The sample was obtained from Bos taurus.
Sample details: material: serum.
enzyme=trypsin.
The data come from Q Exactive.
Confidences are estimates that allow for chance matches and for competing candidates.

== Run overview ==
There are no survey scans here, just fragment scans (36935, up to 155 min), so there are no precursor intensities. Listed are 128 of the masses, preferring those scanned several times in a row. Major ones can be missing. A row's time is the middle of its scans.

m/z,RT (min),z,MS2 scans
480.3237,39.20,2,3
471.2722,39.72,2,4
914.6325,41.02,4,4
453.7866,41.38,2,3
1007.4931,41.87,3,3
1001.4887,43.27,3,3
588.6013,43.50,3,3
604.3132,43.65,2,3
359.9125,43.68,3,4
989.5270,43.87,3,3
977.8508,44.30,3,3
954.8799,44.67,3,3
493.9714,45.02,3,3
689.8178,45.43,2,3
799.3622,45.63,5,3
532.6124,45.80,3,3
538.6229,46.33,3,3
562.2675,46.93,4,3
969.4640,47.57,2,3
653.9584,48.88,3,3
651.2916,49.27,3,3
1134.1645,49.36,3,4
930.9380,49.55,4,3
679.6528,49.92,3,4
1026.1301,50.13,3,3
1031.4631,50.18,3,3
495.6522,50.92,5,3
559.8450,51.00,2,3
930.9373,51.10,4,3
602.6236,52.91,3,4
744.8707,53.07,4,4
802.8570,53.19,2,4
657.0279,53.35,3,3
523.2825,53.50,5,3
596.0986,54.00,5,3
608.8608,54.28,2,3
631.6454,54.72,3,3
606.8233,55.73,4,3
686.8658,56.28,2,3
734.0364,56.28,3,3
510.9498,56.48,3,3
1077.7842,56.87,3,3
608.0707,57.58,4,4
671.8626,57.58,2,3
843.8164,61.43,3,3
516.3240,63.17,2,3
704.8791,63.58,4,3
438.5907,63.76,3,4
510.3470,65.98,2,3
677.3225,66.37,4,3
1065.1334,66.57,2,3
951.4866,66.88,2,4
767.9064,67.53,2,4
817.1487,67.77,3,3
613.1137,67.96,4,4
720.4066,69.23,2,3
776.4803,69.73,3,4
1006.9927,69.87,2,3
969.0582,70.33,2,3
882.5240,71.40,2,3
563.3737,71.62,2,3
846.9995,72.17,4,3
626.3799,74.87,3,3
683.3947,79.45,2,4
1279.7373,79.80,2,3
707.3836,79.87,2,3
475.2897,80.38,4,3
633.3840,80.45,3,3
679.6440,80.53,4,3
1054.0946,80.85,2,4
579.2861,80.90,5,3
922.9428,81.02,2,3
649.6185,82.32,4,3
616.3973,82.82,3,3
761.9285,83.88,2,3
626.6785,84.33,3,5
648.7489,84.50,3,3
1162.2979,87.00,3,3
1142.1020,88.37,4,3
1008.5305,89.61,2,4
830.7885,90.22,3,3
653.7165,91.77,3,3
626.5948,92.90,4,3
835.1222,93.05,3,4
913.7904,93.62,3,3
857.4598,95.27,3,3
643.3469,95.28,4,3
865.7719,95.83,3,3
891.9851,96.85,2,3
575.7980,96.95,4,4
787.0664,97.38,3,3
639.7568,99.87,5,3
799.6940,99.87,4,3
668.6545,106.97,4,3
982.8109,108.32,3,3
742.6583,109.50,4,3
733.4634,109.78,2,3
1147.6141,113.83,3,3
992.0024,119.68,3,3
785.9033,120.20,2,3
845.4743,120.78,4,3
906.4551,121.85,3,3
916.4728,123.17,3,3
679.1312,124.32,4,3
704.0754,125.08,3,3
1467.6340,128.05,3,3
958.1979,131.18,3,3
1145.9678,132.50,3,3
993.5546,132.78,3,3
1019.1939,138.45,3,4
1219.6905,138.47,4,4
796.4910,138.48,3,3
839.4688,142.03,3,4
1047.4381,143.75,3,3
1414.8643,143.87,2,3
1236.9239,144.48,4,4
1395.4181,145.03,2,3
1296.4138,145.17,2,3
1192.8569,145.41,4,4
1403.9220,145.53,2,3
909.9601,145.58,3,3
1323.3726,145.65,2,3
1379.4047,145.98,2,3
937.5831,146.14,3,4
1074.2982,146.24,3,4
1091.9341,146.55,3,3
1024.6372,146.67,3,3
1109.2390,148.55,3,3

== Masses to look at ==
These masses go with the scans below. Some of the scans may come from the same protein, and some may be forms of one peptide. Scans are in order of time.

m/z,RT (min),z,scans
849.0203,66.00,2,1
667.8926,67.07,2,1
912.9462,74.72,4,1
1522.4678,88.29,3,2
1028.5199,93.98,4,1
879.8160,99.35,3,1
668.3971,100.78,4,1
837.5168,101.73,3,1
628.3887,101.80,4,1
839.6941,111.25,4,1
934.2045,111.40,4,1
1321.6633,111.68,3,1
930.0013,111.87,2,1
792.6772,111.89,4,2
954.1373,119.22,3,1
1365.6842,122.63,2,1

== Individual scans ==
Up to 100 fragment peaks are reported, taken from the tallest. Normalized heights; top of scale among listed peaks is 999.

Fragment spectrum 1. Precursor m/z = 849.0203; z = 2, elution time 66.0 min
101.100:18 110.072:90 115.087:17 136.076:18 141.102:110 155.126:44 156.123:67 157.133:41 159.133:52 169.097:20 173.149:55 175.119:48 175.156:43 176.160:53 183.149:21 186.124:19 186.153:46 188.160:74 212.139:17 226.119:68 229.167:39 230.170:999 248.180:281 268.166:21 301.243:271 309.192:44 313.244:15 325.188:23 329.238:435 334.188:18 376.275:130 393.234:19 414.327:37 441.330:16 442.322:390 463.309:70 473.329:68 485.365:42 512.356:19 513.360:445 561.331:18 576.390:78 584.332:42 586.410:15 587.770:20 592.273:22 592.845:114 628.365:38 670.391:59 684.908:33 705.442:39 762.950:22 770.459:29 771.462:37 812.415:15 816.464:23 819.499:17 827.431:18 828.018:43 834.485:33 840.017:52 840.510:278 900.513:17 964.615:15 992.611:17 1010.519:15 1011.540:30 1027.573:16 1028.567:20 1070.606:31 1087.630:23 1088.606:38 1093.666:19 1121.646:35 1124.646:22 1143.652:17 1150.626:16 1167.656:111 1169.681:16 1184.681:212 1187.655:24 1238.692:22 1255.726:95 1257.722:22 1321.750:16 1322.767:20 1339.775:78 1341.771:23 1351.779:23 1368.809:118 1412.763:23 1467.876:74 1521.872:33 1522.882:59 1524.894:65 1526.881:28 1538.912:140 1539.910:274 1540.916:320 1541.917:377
Labelled peaks: 376.275 = y1 | 463.309 = y2 | 576.390 = y3 | 705.442 = y4 | 834.485 = y5 | 1087.630 = y7 | 1184.681 = y8 | 592.845 = y8^2+ | 1255.726 = y9 | 628.365 = y9^2+ | 1368.809 = y10 | 684.908 = y10^2+ | 329.238 = b1 | 442.322 = b2 | 513.360 = b3 | 992.611 = b7 | 1121.646 = b8 | 561.331 = b8^2+ | 1321.750 = b10 | 816.464 = y5-H2O | 1070.606 = y7-NH3 | 1167.656 = y8-NH3 | 584.332 = y8-NH3^2+ | 1238.692 = y9-NH3 | 1351.779 = y10-NH3 | 301.243 = a1 | 414.327 = a2 | 485.365 = a3 | 964.615 = a7 | 840.017 = p-H2O^2+ | 840.510 = p-NH3^2+ | 141.102 = int. AP-CO | 169.097 = int. AP | 230.170 = tag ion
Putative peptide: (tmt)-VLAPPREELSK(tmt)
Reliability: high
Not ruled out: none found

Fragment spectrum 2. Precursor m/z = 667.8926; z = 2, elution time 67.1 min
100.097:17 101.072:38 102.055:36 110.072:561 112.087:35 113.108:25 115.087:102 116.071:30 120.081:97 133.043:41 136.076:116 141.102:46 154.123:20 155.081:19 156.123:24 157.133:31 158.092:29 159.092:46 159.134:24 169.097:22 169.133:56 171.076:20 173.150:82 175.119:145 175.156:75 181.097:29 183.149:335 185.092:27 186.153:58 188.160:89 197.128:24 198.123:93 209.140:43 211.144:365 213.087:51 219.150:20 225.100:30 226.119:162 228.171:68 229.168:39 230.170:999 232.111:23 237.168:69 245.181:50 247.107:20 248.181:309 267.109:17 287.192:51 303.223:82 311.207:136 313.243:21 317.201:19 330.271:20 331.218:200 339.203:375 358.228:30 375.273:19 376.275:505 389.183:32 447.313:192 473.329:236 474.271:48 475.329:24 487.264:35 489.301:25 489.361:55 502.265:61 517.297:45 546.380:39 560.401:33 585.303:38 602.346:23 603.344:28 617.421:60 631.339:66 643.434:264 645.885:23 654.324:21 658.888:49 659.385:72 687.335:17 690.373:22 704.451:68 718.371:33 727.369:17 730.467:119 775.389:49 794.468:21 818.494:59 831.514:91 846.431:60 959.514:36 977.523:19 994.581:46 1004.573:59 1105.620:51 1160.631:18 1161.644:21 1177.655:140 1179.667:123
Labelled peaks: 376.275 = y1 | 489.361 = y2 | 560.401 = y3 | 617.421 = y4 | 704.451 = y5 | 818.494 = y6 | 1004.573 = y7 | 331.218 = b1 | 517.297 = b2 | 631.339 = b3 | 718.371 = b4 | 775.389 = b5 | 846.431 = b6 | 959.514 = b7 | 303.223 = a1 | 489.301 = a2 | 603.344 = a3 | 690.373 = a4 | 658.888 = p-H2O^2+ | 659.385 = p-NH3^2+ | 159.092 = imm(W) | 230.170 = tag ion
Putative peptide: (tmt)-TWNSGALK(tmt)
Reliability: high
Not ruled out: none found

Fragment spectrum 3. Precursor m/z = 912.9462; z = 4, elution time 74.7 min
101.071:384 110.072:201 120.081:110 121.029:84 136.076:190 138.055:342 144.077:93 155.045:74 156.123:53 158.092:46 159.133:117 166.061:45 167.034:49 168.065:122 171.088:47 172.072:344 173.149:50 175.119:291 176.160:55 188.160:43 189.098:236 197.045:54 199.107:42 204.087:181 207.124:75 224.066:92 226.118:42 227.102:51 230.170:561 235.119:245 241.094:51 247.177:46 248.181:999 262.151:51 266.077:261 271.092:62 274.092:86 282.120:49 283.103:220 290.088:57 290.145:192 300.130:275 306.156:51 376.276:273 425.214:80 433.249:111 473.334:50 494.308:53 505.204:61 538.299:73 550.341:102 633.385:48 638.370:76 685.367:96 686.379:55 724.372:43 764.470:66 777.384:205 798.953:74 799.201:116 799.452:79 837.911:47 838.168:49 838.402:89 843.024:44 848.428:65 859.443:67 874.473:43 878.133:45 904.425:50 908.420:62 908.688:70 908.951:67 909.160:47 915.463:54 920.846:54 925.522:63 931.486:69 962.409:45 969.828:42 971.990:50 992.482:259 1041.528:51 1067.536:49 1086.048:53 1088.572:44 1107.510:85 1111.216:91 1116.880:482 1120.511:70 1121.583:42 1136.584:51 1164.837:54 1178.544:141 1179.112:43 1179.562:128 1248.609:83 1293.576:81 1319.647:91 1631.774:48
Labelled peaks: 175.119 = y1 | 262.151 = y2 | 425.214 = y3 | 538.299 = y4 | 685.367 = y5 | 848.428 = y6 | 992.482 = y8 | 1107.510 = y9 | 1178.544 = y10 | 1293.576 = y11 | 1631.774 = y14 | 158.092 = y1-NH3 | 1319.647 = b20-H2O^2+ | 101.071 = imm(Q) | 110.072 = imm(H) | 120.081 = imm(F) | 136.076 = imm(Y) | 230.170 = tag ion
Putative peptide: (tmt)-NGQPESEDK(tmt)YHTTAPQLDADGSYFLYSR with an M+1 precursor
Reliability: low
Not ruled out: (tmt)-N(deam)GQPESEDK(tmt)YHTTAPQLDADGSYFLYSR [very low]

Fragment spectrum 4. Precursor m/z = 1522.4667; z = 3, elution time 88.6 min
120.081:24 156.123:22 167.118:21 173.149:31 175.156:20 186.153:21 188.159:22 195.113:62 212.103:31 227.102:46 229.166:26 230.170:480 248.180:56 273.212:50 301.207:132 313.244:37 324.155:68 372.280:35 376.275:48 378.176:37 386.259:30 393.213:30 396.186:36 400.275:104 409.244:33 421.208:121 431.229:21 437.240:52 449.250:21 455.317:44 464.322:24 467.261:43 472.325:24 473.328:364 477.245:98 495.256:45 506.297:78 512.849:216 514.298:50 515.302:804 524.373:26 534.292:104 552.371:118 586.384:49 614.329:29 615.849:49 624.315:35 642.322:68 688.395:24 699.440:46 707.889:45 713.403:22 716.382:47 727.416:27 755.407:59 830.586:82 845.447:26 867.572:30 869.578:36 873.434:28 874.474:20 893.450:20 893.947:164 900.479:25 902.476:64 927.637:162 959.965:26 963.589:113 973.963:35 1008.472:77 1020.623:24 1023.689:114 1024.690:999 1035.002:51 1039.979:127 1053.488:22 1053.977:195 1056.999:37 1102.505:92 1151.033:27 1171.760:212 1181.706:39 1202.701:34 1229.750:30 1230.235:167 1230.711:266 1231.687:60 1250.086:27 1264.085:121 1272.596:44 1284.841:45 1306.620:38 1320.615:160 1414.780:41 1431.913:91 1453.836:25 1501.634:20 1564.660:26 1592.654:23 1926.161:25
Labelled peaks: 376.275 = y1 | 473.328 = y2 | 830.586 = y3 | 927.637 = y4 | 464.322 = y4^2+ | 1024.690 = y5 | 512.849 = y5^2+ | 1171.760 = y6 | 586.384 = y6^2+ | 1284.841 = y7 | 1431.913 = y8 | 1926.161 = y14 | 963.589 = y14^2+ | 1181.706 = y18^2+ | 1230.235 = y19^2+ | 301.207 = b1 | 400.275 = b2 | 515.302 = b3 | 713.403 = b5 | 873.434 = b6 | 615.849 = b7^2+ | 1414.780 = b9 | 707.889 = b9^2+ | 893.947 = b12^2+ | 973.963 = b13^2+ | 1053.977 = b14^2+ | 1102.505 = b15^2+ | 1151.033 = b16^2+ | 1264.085 = b18^2+ | 1320.615 = b19^2+ | 455.317 = y2-H2O | 273.212 = a1 | 372.280 = a2 | 167.118 = int. PP-CO | 195.113 = int. PP | 212.103 = int. PGG | 227.102 = int. PE | 324.155 = int. PPE | 396.186 = int. PGGPS | 421.208 = int. PPPE | 431.229 = int. PSVF | 437.240 = int. PPEL | 495.256 = int. PGGPSV | 534.292 = int. PPPEL | 552.371 = int. PPK(tmt) | 699.440 = int. FPPK(tmt) | 900.479 = int. PTC(cam)K(tmt)PS | 120.081 = imm(F) | 230.170 = tag ion
Putative peptide: (tmt)-AVDPTC(cam)K(tmt)PSPC(cam)DC(cam)C(cam)PPPELPGGPSVFIFPPK(tmt)PK(tmt)
Reliability: high
Not ruled out: none found

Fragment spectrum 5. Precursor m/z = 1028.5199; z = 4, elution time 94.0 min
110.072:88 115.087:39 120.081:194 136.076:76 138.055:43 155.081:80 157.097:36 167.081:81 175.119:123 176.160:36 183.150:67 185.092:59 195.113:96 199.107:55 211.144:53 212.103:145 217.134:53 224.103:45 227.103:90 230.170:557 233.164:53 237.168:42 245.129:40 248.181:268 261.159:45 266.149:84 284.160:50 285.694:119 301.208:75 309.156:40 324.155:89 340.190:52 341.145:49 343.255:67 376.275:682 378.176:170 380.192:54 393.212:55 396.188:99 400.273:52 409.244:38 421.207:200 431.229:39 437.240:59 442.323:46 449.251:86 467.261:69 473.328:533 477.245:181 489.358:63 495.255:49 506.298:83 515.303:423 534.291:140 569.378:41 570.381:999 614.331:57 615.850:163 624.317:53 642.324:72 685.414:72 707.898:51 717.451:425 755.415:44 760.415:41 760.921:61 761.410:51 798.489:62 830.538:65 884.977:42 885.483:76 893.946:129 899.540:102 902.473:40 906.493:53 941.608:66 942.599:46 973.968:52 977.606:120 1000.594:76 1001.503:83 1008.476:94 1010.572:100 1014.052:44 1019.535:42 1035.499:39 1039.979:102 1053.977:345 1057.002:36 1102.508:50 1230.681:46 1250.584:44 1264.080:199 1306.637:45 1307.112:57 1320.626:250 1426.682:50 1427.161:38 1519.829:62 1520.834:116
Against scan 4, the neutral mass is about 454.33 Da lighter. Recurring here: scan 4's b12^2+, b13^2+, b14^2+, b15^2+, b18^2+, b19^2+, y1 and y2. Shifted by that mass, divided by the ion's charge: that scan's y5^2+ to 285.694 (y3^2+ here), y8 to 977.606 (y6 here).
Labelled peaks: 376.275 = y1 | 473.328 = y2 | 237.168 = y2^2+ | 570.381 = y3 | 285.694 = y3^2+ | 717.451 = y4 | 830.538 = y5 | 977.606 = y6 | 301.208 = b1 | 400.273 = b2 | 515.303 = b3 | 1230.681 = b7 | 615.850 = b7^2+ | 707.898 = b9^2+ | 893.946 = b12^2+ | 973.968 = b13^2+ | 1053.977 = b14^2+ | 1102.508 = b15^2+ | 1264.080 = b18^2+ | 1320.626 = b19^2+ | 155.081 = int. PG | 157.097 = int. PS-CO | 167.081 = int. PS-H2O | 183.150 = int. LP-CO | 185.092 = int. PS | 195.113 = int. PP | 199.107 = int. PT | 211.144 = int. LP | 212.103 = int. PGG | 217.134 = int. FP-CO | 227.103 = int. PE | 233.164 = int. FI-CO | 245.129 = int. FP | 261.159 = int. FI | 266.149 = int. PSV-H2O | 284.160 = int. PSV | 309.156 = int. PGGP | 324.155 = int. PPE | 340.190 = int. PEL | 396.188 = int. PGGPS | 421.207 = int. PPPE | 431.229 = int. PSVF | 437.240 = int. PPEL | 495.255 = int. PGGPSV | 534.291 = int. PPPEL | 120.081 = imm(F) | 230.170 = tag ion
Putative peptide: (tmt)-AVDPTC(cam)K(tmt)PSPC(cam)DC(cam)C(cam)PPPELPGGPSVFIFPPK(tmt)
Reliability: high
Not ruled out: none found

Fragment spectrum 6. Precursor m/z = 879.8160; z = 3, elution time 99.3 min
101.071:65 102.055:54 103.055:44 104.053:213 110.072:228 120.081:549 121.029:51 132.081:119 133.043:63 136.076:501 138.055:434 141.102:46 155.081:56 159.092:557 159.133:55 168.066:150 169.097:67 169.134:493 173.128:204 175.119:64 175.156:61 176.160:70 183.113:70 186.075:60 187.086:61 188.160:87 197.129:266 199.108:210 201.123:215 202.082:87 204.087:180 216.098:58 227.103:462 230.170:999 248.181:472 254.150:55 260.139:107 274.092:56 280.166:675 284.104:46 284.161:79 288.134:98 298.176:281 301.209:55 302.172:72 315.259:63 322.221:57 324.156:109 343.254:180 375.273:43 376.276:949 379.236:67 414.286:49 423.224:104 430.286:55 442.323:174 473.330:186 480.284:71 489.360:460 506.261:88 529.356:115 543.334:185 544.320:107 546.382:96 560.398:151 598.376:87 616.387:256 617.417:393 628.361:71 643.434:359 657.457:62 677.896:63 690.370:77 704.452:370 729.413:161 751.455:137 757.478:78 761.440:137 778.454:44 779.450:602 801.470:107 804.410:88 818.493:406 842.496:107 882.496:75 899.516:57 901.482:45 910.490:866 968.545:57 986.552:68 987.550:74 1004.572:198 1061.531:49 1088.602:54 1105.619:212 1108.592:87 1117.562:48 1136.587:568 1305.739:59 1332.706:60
Relative to scan 2, this peptide measures about 1302.66 Da heavier. The peaks in common include scan 2's y1, y2, y3, y4, y5, y6 and y7.
Labelled peaks: 376.276 = y1 | 489.360 = y2 | 560.398 = y3 | 617.417 = y4 | 704.452 = y5 | 818.493 = y6 | 1004.572 = y7 | 1105.619 = y8 | 1305.739 = y10 | 343.254 = b1 | 442.323 = b2 | 529.356 = b3 | 616.387 = b4 | 779.450 = b5 | 910.490 = b6 | 1136.587 = b8 | 1332.706 = b10 | 801.470 = y6-NH3 | 987.550 = y7-NH3 | 1088.602 = y8-NH3 | 598.376 = b4-H2O | 761.440 = b5-H2O | 315.259 = a1 | 751.455 = a5 | 882.496 = a6 | 1108.592 = a8 | 169.134 = int. PV-CO | 173.128 = int. VT-CO | 183.113 = int. VT-H2O | 197.129 = int. PV | 199.108 = int. PE-CO | 201.123 = int. VT | 202.082 = int. NS | 216.098 = int. SGA | 227.103 = int. PE | 260.139 = int. TW-CO | 280.166 = int. PVT-H2O | 284.161 = int. TVT-H2O | 288.134 = int. TW | 298.176 = int. PVT | 302.172 = int. TVT | 324.156 = int. PEP | 423.224 = int. PEPV | 102.055 = imm(E) | 104.053 = imm(M) | 136.076 = imm(Y) | 159.092 = imm(W) | 230.170 = tag ion
Putative peptide: (tmt)-LVSSYMPEPVTVTWNSGALK(tmt)
Reliability: high
Not ruled out: none found

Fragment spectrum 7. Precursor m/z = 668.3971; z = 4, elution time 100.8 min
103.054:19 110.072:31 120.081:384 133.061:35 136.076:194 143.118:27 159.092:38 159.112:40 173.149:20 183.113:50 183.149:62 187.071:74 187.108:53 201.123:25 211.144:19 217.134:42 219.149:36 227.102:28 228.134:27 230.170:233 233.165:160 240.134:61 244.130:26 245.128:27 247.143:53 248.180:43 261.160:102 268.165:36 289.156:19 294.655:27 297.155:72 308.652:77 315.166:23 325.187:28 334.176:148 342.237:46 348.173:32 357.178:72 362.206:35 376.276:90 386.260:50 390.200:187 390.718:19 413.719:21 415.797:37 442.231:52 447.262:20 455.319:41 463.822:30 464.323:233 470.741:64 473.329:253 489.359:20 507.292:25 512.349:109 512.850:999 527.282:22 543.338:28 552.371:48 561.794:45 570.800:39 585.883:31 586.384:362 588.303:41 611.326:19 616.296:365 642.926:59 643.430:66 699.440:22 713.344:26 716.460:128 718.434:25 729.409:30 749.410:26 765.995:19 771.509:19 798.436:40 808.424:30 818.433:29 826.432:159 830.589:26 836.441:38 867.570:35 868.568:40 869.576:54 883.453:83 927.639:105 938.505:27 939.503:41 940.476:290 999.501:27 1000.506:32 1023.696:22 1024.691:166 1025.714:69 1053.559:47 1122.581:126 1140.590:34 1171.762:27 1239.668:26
Labelled peaks: 376.276 = y1 | 473.329 = y2 | 830.589 = y3 | 415.797 = y3^2+ | 927.639 = y4 | 464.323 = y4^2+ | 1024.691 = y5 | 512.850 = y5^2+ | 342.237 = y5^3+ | 1171.762 = y6 | 586.384 = y6^2+ | 642.926 = y7^2+ | 716.460 = y8^2+ | 765.995 = y9^2+ | 390.200 = b1 | 616.296 = b3 | 713.344 = b4 | 826.432 = b5 | 883.453 = b6 | 940.476 = b7 | 1053.559 = b8 | 1140.590 = b9 | 1239.668 = b10 | 455.319 = y2-H2O | 808.424 = b5-H2O | 1122.581 = b9-H2O | 362.206 = a1 | 588.303 = a3 | 798.436 = a5 | 159.112 = int. SV-CO | 183.113 = int. LS-H2O | 183.149 = int. PL-CO | 187.108 = int. SV | 201.123 = int. LS | 211.144 = int. PL | 217.134 = int. FP-CO | 219.149 = int. VF-CO | 227.102 = int. PE | 228.134 = int. LGG | 233.165 = int. FI-CO | 245.128 = int. FP | 247.143 = int. VF | 261.160 = int. FI | 268.165 = int. PLG | 315.166 = int. GGLS | 325.187 = int. PLGG | 334.176 = int. SVF | 447.262 = int. LSVF | 552.371 = int. PPK(tmt) | 699.440 = int. FPPK(tmt) | 120.081 = imm(F) | 230.170 = tag ion | 643.430 = y7^2+ isotope
Putative peptide: (tmt)-C(cam)PEPLGGLSVFIFPPK(tmt)PK(tmt)
Reliability: high
Not ruled out: none found

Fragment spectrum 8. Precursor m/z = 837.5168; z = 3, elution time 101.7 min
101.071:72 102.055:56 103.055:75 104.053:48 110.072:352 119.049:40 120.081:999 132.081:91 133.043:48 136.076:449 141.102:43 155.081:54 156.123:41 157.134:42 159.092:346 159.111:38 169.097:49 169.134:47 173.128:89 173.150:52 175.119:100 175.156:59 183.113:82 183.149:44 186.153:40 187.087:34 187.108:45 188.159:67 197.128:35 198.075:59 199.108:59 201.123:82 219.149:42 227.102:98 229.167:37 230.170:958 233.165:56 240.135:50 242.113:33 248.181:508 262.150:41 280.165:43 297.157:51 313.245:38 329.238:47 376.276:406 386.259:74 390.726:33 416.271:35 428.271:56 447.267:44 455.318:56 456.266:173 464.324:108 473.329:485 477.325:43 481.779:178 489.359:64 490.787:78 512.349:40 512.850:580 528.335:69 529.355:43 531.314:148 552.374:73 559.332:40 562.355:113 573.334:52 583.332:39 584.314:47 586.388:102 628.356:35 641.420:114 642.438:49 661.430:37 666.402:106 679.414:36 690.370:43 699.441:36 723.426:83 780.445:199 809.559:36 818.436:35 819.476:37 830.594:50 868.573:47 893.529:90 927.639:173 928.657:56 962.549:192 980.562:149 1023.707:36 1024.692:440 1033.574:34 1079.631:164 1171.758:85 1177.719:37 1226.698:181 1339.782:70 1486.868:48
Relative to scan 7, this peptide measures about 160.03 Da lighter. Recurring here: scan 7's y2, y3, y4, y4^2+, y5, y5^2+, y6 and y6^2+. Moved by the same mass: scan 7's b3 to 456.266 (b2 here), b5 to 666.402 (b4 here), b6 to 723.426 (b5 here), b7 to 780.445 (b6 here), b8 to 893.529 (b7 here).
Labelled peaks: 376.276 = y1 | 473.329 = y2 | 830.594 = y3 | 927.639 = y4 | 464.324 = y4^2+ | 1024.692 = y5 | 512.850 = y5^2+ | 1171.758 = y6 | 586.388 = y6^2+ | 456.266 = b2 | 666.402 = b4 | 723.426 = b5 | 780.445 = b6 | 893.529 = b7 | 980.562 = b8 | 1079.631 = b9 | 1226.698 = b10 | 1339.782 = b11 | 455.318 = y2-H2O | 962.549 = b8-H2O | 428.271 = a2 | 159.111 = int. SV-CO | 169.097 = int. SV-H2O | 173.128 = int. LS-CO | 183.113 = int. LS-H2O | 187.108 = int. SV | 199.108 = int. EP-CO | 201.123 = int. LS | 227.102 = int. EP | 552.374 = int. PPK(tmt) | 699.441 = int. FPPK(tmt) | 102.055 = imm(E) | 120.081 = imm(F) | 230.170 = tag ion
Putative peptide: (tmt)-PEPLGGLSVFIFPPK(tmt)PK(tmt)
Reliability: high
Not ruled out: none found

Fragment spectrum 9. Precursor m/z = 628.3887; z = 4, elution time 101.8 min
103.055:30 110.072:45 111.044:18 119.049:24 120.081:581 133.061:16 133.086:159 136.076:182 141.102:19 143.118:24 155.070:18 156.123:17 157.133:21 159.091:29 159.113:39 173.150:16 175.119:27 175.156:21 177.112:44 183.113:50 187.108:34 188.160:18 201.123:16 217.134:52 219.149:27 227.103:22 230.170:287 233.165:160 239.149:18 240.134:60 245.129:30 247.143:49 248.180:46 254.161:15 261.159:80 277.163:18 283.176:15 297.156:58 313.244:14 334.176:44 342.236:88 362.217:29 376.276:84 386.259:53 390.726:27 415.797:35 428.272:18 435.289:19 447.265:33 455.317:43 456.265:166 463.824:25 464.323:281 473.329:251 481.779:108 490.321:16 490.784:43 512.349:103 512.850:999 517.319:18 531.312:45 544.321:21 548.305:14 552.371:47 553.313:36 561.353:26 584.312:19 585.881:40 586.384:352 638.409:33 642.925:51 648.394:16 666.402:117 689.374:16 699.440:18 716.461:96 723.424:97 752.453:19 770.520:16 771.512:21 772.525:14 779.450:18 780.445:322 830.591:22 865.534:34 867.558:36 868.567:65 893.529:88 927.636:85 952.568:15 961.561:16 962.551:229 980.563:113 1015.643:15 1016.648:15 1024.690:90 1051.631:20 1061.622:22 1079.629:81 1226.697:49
The same neutral mass as scan 8, in a different charge state and at about the same time. Shared peaks include scan 8's y1, y2, y3, y4, y4^2+, y5, y5^2+ and y6^2+.
Labelled peaks: 376.276 = y1 | 473.329 = y2 | 830.591 = y3 | 415.797 = y3^2+ | 927.636 = y4 | 464.323 = y4^2+ | 1024.690 = y5 | 512.850 = y5^2+ | 342.236 = y5^3+ | 586.384 = y6^2+ | 642.925 = y7^2+ | 716.461 = y8^2+ | 456.265 = b2 | 553.313 = b3 | 666.402 = b4 | 723.424 = b5 | 780.445 = b6 | 893.529 = b7 | 980.563 = b8 | 1079.629 = b9 | 1226.697 = b10 | 455.317 = y2-H2O | 648.394 = b4-H2O | 962.551 = b8-H2O | 1061.622 = b9-H2O | 428.272 = a2 | 638.409 = a4 | 752.453 = a6 | 865.534 = a7 | 952.568 = a8 | 1051.631 = a9 | 159.113 = int. SV-CO | 183.113 = int. LS-H2O | 187.108 = int. SV | 201.123 = int. LS | 217.134 = int. FP-CO | 219.149 = int. VF-CO | 227.103 = int. EP | 233.165 = int. FI-CO | 245.129 = int. FP | 247.143 = int. VF | 261.159 = int. FI | 334.176 = int. SVF | 552.371 = int. PPK(tmt) | 699.440 = int. FPPK(tmt) | 120.081 = imm(F) | 230.170 = tag ion
Putative peptide: (tmt)-PEPLGGLSVFIFPPK(tmt)PK(tmt)
Reliability: high
Not ruled out: none found

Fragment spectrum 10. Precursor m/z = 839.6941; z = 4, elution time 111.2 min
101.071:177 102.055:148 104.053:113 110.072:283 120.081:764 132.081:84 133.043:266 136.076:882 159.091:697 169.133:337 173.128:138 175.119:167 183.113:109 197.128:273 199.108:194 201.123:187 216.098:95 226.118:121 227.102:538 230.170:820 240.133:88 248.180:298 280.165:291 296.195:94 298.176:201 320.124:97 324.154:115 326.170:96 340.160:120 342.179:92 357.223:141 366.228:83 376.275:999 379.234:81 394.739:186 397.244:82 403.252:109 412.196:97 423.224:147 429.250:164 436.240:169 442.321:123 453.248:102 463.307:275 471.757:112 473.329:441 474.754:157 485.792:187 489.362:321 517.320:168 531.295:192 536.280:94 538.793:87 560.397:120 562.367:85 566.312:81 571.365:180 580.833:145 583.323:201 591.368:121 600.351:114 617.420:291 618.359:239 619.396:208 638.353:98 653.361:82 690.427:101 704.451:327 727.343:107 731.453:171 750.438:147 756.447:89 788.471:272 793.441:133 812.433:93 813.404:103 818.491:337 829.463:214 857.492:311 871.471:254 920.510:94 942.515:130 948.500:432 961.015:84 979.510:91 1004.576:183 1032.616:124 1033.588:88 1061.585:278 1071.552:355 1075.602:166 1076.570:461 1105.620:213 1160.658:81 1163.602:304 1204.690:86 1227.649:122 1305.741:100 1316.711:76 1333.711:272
Against scan 6, this peptide measures about 718.32 Da heavier. The peaks in common include scan 6's y2, y3, y4, y5, y6, y7, y8 and y10. Moved by the same mass: that scan's b1 to 1061.585 (b8 here), b2 to 1160.658 (b9 here).
Labelled peaks: 376.275 = y1 | 489.362 = y2 | 560.397 = y3 | 617.420 = y4 | 704.451 = y5 | 818.491 = y6 | 1004.576 = y7 | 1105.620 = y8 | 1204.690 = y9 | 1305.741 = y10 | 517.320 = b3 | 618.359 = b4 | 731.453 = b5 | 788.471 = b6 | 948.500 = b7 | 1061.585 = b8 | 1160.658 = b9 | 600.351 = b4-H2O | 1316.711 = b11-H2O | 920.510 = a7 | 1033.588 = a8 | 216.098 = int. SGA | 280.165 = int. PVT-H2O | 298.176 = int. PVT | 324.154 = int. PEP | 326.170 = int. EPV | 397.244 = int. PVTV | 423.224 = int. PEPV | 102.055 = imm(E) | 104.053 = imm(M) | 133.043 = imm(C(cam)) | 136.076 = imm(Y) | 159.091 = imm(W) | 230.170 = tag ion
Putative peptide: (tmt)-STVTLGC(cam)LVSSYMPEPVTVTWNSGALK(tmt)
Reliability: high
Not ruled out: none found

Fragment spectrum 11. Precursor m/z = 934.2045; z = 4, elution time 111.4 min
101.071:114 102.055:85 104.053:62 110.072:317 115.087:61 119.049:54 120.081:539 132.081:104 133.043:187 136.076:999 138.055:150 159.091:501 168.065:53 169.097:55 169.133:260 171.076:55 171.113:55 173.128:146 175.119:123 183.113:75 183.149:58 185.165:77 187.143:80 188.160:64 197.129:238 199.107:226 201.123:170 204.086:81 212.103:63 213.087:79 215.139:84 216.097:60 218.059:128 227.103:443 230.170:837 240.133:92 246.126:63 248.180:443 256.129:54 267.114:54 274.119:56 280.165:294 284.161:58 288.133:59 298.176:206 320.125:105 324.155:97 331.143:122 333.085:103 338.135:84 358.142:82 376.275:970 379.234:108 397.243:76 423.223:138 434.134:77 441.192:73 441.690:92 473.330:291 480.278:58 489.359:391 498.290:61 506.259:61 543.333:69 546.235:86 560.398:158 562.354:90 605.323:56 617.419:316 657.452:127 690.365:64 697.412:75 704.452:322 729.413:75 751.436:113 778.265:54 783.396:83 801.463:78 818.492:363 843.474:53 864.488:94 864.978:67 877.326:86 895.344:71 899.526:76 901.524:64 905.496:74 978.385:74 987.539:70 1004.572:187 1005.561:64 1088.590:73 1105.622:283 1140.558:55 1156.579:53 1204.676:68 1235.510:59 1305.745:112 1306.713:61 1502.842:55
Compared with scan 10, this peptide measures about 378.04 Da heavier. The peaks in common include that scan's y3, y4, y5, y6, y7, y8, y9 and y10. Shifted by that mass: that scan's b3 to 895.344 (b9 here).
Labelled peaks: 376.275 = y1 | 489.359 = y2 | 560.398 = y3 | 617.419 = y4 | 704.452 = y5 | 818.492 = y6 | 1004.572 = y7 | 1105.622 = y8 | 1204.676 = y9 | 1305.745 = y10 | 751.436 = y12^2+ | 864.488 = y14^2+ | 218.059 = b2 | 333.085 = b3 | 434.134 = b4 | 895.344 = b9 | 801.463 = y6-NH3 | 987.539 = y7-NH3 | 1088.590 = y8-NH3 | 778.265 = b8-H2O | 877.326 = b9-H2O | 978.385 = b10-H2O | 133.043 = a1 | 216.097 = int. SGA | 280.165 = int. PVT-H2O | 298.176 = int. PVT | 320.125 = int. SSY-H2O | 324.155 = int. PEP | 331.143 = int. LGC(cam) | 338.135 = int. SSY | 358.142 = int. MPE | 397.243 = int. PVTV | 423.223 = int. PEPV | 498.290 = int. PVTVT | 102.055 = imm(E) | 104.053 = imm(M) | 136.076 = imm(Y) | 159.091 = imm(W) | 230.170 = tag ion
Putative peptide: C(cam)GDTSSSTVTLGC(cam)LVSSYMPEPVTVTWNSGALK(tmt)
Reliability: high
Not ruled out: none found

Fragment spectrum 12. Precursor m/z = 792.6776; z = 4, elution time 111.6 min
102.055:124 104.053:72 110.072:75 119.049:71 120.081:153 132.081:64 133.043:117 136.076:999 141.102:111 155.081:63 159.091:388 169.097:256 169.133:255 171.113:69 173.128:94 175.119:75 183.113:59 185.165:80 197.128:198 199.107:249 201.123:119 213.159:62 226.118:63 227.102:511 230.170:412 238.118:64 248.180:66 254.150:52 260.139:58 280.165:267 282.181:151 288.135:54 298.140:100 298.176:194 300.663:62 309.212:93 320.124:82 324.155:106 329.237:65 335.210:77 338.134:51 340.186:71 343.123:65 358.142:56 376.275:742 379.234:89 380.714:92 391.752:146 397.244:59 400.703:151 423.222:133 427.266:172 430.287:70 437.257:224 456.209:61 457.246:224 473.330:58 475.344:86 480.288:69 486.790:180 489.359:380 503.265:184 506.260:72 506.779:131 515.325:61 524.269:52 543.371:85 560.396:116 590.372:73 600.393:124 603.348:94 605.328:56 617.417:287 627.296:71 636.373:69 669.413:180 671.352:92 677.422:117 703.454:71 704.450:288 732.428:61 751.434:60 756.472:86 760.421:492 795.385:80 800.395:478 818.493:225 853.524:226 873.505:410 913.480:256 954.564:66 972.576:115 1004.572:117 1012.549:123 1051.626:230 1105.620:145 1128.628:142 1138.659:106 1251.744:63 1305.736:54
Against scan 10, the neutral mass is about 188.07 Da lighter. The peaks in common include scan 10's y2, y3, y4, y5, y6, y7, y8 and y10. Shifted by that mass: scan 10's b4 to 430.287 (b2 here), b6 to 600.393 (b4 here), b7 to 760.421 (b5 here), b8 to 873.505 (b6 here), b9 to 972.576 (b7 here).
Labelled peaks: 376.275 = y1 | 489.359 = y2 | 560.396 = y3 | 617.417 = y4 | 309.212 = y4^2+ | 704.450 = y5 | 818.493 = y6 | 1004.572 = y7 | 1105.620 = y8 | 1305.736 = y10 | 751.434 = y12^2+ | 329.237 = b1 | 430.287 = b2 | 543.371 = b3 | 600.393 = b4 | 760.421 = b5 | 873.505 = b6 | 972.576 = b7 | 954.564 = b7-H2O | 1128.628 = b9-H2O | 732.428 = a5 | 280.165 = int. PVT-H2O | 298.176 = int. PVT | 320.124 = int. SSY-H2O | 324.155 = int. PEP | 338.134 = int. SSY | 358.142 = int. MPE | 397.244 = int. PVTV | 423.222 = int. PEPV | 524.269 = int. PEPVT | 102.055 = imm(E) | 104.053 = imm(M) | 133.043 = imm(C(cam)) | 136.076 = imm(Y) | 159.091 = imm(W) | 230.170 = tag ion
Putative peptide: (tmt)-VTLGC(cam)LVSSYMPEPVTVTWNSGALK(tmt)
Reliability: high
Not ruled out: none found

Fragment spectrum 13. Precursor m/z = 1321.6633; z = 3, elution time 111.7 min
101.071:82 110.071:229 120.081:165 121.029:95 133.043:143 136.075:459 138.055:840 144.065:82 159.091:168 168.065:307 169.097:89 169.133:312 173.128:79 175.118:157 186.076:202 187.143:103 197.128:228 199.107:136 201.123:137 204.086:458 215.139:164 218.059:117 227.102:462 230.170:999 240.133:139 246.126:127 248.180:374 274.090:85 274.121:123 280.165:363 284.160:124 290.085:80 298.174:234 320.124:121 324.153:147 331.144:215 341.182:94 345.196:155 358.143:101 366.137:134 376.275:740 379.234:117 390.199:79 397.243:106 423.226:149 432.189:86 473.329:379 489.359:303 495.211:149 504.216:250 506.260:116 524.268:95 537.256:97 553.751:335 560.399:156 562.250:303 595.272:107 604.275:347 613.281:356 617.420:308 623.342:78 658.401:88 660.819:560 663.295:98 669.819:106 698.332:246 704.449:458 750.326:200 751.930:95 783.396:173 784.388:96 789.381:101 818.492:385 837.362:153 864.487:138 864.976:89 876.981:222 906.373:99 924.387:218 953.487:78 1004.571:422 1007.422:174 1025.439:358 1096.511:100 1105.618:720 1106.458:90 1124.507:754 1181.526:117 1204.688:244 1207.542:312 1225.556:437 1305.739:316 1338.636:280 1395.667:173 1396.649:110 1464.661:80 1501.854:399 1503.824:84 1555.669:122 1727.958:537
Relative to scan 11, this peptide measures about 229.18 Da heavier. The peaks in common include scan 11's y4, y5, y6, y7, y8, y9, y10 and y14^2+. Shifted by that mass: that scan's b9 to 1124.507.
Labelled peaks: 376.275 = y1 | 489.359 = y2 | 560.399 = y3 | 617.420 = y4 | 704.449 = y5 | 818.492 = y6 | 1004.571 = y7 | 1105.618 = y8 | 1204.688 = y9 | 1305.739 = y10 | 1501.854 = y12 | 1727.958 = y14 | 864.487 = y14^2+ | 390.199 = b1 | 562.250 = b3 | 663.295 = b4 | 750.326 = b5 | 837.362 = b6 | 924.387 = b7 | 1025.439 = b8 | 1124.507 = b9 | 1225.556 = b10 | 1338.636 = b11 | 1395.667 = b12 | 906.373 = b7-H2O | 1007.422 = b8-H2O | 1207.542 = b10-H2O | 1096.511 = a9 | 169.133 = int. PV-CO | 173.128 = int. TV-CO | 187.143 = int. TL-CO | 197.128 = int. PV | 199.107 = int. PE-CO | 201.123 = int. TV | 215.139 = int. TL | 218.059 = int. GC(cam) | 227.102 = int. PE | 246.126 = int. C(cam)L-CO | 274.121 = int. C(cam)L | 280.165 = int. PVT-H2O | 298.174 = int. PVT | 324.153 = int. PEP | 331.144 = int. LGC(cam) | 358.143 = int. MPE | 397.243 = int. PVTV | 423.226 = int. PEPV | 432.189 = int. TLGC(cam) | 524.268 = int. PEPVT | 623.342 = int. PEPVTV | 133.043 = imm(C(cam)) | 136.075 = imm(Y) | 159.091 = imm(W) | 230.170 = tag ion
Putative peptide: (tmt)-C(cam)GDTSSSTVTLGC(cam)LVSSYMPEPVTVTWNSGALK(tmt)
Reliability: high
Not ruled out: none found

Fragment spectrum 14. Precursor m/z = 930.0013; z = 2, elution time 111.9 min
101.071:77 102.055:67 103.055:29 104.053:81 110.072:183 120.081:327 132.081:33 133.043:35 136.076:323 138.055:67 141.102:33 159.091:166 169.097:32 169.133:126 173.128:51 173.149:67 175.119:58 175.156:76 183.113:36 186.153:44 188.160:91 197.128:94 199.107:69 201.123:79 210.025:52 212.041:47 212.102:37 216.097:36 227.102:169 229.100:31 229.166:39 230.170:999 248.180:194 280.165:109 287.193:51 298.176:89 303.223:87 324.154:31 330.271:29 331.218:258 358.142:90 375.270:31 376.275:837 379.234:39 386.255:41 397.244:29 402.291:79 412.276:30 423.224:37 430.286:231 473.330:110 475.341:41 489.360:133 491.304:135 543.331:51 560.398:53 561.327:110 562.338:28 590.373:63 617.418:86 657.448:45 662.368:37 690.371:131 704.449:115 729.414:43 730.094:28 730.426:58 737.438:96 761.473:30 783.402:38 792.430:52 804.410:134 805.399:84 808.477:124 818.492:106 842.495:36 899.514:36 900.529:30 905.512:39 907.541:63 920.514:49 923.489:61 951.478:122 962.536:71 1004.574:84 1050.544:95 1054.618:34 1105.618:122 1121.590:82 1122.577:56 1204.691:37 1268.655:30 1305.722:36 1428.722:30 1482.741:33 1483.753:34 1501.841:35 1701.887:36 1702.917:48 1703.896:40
Against scan 2, this peptide measures about 524.22 Da heavier. Shared peaks include scan 2's y1, y2, y3, y4, y5, y6 and y7.
Labelled peaks: 376.275 = y1 | 489.360 = y2 | 560.398 = y3 | 617.418 = y4 | 704.449 = y5 | 818.492 = y6 | 1004.574 = y7 | 1105.618 = y8 | 1204.691 = y9 | 1305.722 = y10 | 1501.841 = y12 | 229.100 = b2 | 358.142 = b3 | 216.097 = int. SGA | 280.165 = int. PVT-H2O | 298.176 = int. PVT | 324.154 = int. PEP | 397.244 = int. PVTV | 423.224 = int. PEPV | 102.055 = imm(E) | 104.053 = imm(M) | 159.091 = imm(W) | 230.170 = tag ion
Putative peptide: MPEPVTVTWNSGALK(tmt)
Reliability: high
Not ruled out: none found

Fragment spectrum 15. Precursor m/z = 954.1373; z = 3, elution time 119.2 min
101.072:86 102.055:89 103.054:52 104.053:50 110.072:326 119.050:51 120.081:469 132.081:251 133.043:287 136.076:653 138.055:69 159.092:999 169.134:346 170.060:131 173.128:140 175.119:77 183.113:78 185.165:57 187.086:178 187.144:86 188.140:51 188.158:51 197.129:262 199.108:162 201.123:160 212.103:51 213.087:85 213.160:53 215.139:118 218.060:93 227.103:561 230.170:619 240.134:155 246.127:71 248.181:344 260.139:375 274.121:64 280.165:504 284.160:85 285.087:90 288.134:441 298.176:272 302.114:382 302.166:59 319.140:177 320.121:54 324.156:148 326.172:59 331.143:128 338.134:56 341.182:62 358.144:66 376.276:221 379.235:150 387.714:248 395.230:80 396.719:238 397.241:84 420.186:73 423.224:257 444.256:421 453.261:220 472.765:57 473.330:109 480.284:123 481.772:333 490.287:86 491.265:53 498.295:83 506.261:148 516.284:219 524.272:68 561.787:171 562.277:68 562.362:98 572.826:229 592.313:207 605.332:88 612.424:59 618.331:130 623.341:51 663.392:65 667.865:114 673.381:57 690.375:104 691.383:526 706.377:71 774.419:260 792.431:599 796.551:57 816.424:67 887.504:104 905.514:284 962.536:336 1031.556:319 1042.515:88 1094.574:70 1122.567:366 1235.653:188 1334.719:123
Labelled peaks: 319.140 = y2 | 420.186 = y3 | 816.424 = y7 | 1042.515 = y9 | 491.265 = b3 | 592.313 = b4 | 691.383 = b5 | 792.431 = b6 | 905.514 = b7 | 962.536 = b8 | 1122.567 = b9 | 1235.653 = b10 | 1334.719 = b11 | 302.114 = y2-NH3 | 774.419 = b6-H2O | 887.504 = b7-H2O | 663.392 = a5 | 1094.574 = a9 | 280.165 = int. PVT-H2O | 298.176 = int. PVT | 324.156 = int. PEP | 326.172 = int. EPV | 331.143 = int. LGC(cam) | 338.134 = int. SSY | 397.241 = int. PVTV | 423.224 = int. PEPV | 498.295 = int. PVTVT | 524.272 = int. PEPVT | 623.341 = int. PEPVTV | 102.055 = imm(E) | 104.053 = imm(M) | 133.043 = imm(C(cam)) | 136.076 = imm(Y) | 159.092 = imm(W) | 230.170 = tag ion
Putative peptide: (tmt)-SSSTVTLGC(cam)LVSSYM(ox)PEPVTVTWN
Reliability: high
Not ruled out: none found

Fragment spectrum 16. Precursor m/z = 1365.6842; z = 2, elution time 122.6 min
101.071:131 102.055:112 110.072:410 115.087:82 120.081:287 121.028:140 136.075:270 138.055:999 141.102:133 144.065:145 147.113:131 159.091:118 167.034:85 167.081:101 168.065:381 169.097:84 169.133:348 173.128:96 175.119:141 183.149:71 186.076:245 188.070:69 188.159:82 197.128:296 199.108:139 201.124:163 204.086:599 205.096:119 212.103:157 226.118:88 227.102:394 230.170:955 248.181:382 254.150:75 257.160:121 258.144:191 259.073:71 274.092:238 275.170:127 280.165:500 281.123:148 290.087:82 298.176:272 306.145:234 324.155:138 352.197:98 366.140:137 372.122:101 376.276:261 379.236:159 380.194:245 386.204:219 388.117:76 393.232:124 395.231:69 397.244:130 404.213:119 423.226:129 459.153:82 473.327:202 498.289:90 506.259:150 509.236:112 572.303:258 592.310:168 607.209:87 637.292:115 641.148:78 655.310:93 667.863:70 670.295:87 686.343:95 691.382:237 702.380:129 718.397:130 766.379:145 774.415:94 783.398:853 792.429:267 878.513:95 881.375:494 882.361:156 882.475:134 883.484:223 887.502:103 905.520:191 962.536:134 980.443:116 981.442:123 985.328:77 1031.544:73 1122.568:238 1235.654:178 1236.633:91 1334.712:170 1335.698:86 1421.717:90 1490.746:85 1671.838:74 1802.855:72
Compared with scan 15, this peptide measures about 130.04 Da lighter. Recurring here: that scan's b4, b5, b6, b7, b8, b9, b10 and b11.
Labelled peaks: 205.096 = y1 | 306.145 = y2 | 506.259 = y4 | 702.380 = y6 | 592.310 = b4 | 691.382 = b5 | 792.429 = b6 | 905.520 = b7 | 962.536 = b8 | 1122.568 = b9 | 1235.654 = b10 | 1334.712 = b11 | 1671.838 = b14 | 1802.855 = b15 | 774.415 = b6-H2O | 887.502 = b7-H2O | 1490.746 = b13-H2O | 102.055 = imm(E) | 136.075 = imm(Y) | 159.091 = imm(W) | 230.170 = tag ion
Putative peptide: (tmt)-SSSTVTLGC(cam)LVSSYMPEPVTVTW
Reliability: high
Not ruled out: none found

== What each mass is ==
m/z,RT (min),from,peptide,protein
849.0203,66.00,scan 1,(tmt)-VLAPPREELSK(tmt),a variant or close relative of Ig-like domain-containing protein (A0A3Q1M3L6)
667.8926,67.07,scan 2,(tmt)-TWNSGALK(tmt),Ig-like domain-containing protein (A0A3Q1M3L6)
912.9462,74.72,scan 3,(tmt)-NGQPESEDK(tmt)YHTTAPQLDADGSYFLYSR with an M+1 precursor (uncertain),a variant or close relative of Ig-like domain-containing protein (A0A3Q1M3L6)
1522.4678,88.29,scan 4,(tmt)-AVDPTC(cam)K(tmt)PSPC(cam)DC(cam)C(cam)PPPELPGGPSVFIFPPK(tmt)PK(tmt),Ig-like domain-containing protein (A0A3Q1M3L6)
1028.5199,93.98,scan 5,(tmt)-AVDPTC(cam)K(tmt)PSPC(cam)DC(cam)C(cam)PPPELPGGPSVFIFPPK(tmt),Ig-like domain-containing protein (A0A3Q1M3L6)
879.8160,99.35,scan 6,(tmt)-LVSSYMPEPVTVTWNSGALK(tmt),Ig-like domain-containing protein (A0A3Q1M3L6)
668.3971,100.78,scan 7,(tmt)-C(cam)PEPLGGLSVFIFPPK(tmt)PK(tmt),a variant or close relative of Ig-like domain-containing protein (A0A3Q1M3L6)
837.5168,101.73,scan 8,(tmt)-PEPLGGLSVFIFPPK(tmt)PK(tmt),a variant or close relative of Ig-like domain-containing protein (A0A3Q1M3L6)
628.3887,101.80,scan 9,(tmt)-PEPLGGLSVFIFPPK(tmt)PK(tmt),a variant or close relative of Ig-like domain-containing protein (A0A3Q1M3L6)
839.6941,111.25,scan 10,(tmt)-STVTLGC(cam)LVSSYMPEPVTVTWNSGALK(tmt),Ig-like domain-containing protein (A0A3Q1M3L6)
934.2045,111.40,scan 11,C(cam)GDTSSSTVTLGC(cam)LVSSYMPEPVTVTWNSGALK(tmt),a variant or close relative of Ig-like domain-containing protein (A0A3Q1M3L6)
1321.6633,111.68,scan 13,(tmt)-C(cam)GDTSSSTVTLGC(cam)LVSSYMPEPVTVTWNSGALK(tmt),a variant or close relative of Ig-like domain-containing protein (A0A3Q1M3L6)
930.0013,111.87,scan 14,MPEPVTVTWNSGALK(tmt),Ig-like domain-containing protein (A0A3Q1M3L6)
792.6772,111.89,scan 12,(tmt)-VTLGC(cam)LVSSYMPEPVTVTWNSGALK(tmt),Ig-like domain-containing protein (A0A3Q1M3L6)
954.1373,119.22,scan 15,(tmt)-SSSTVTLGC(cam)LVSSYM(ox)PEPVTVTWN,Ig-like domain-containing protein (A0A3Q1M3L6)
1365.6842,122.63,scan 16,(tmt)-SSSTVTLGC(cam)LVSSYMPEPVTVTW,Ig-like domain-containing protein (A0A3Q1M3L6)

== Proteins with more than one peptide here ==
- Scans 1, 2, 3, 4, 5, 6, 7, 8, 9, 10, 11, 12, 13, 14, 15 and 16: 14 peptides of Ig-like domain-containing protein (A0A3Q1M3L6) or of its close relatives.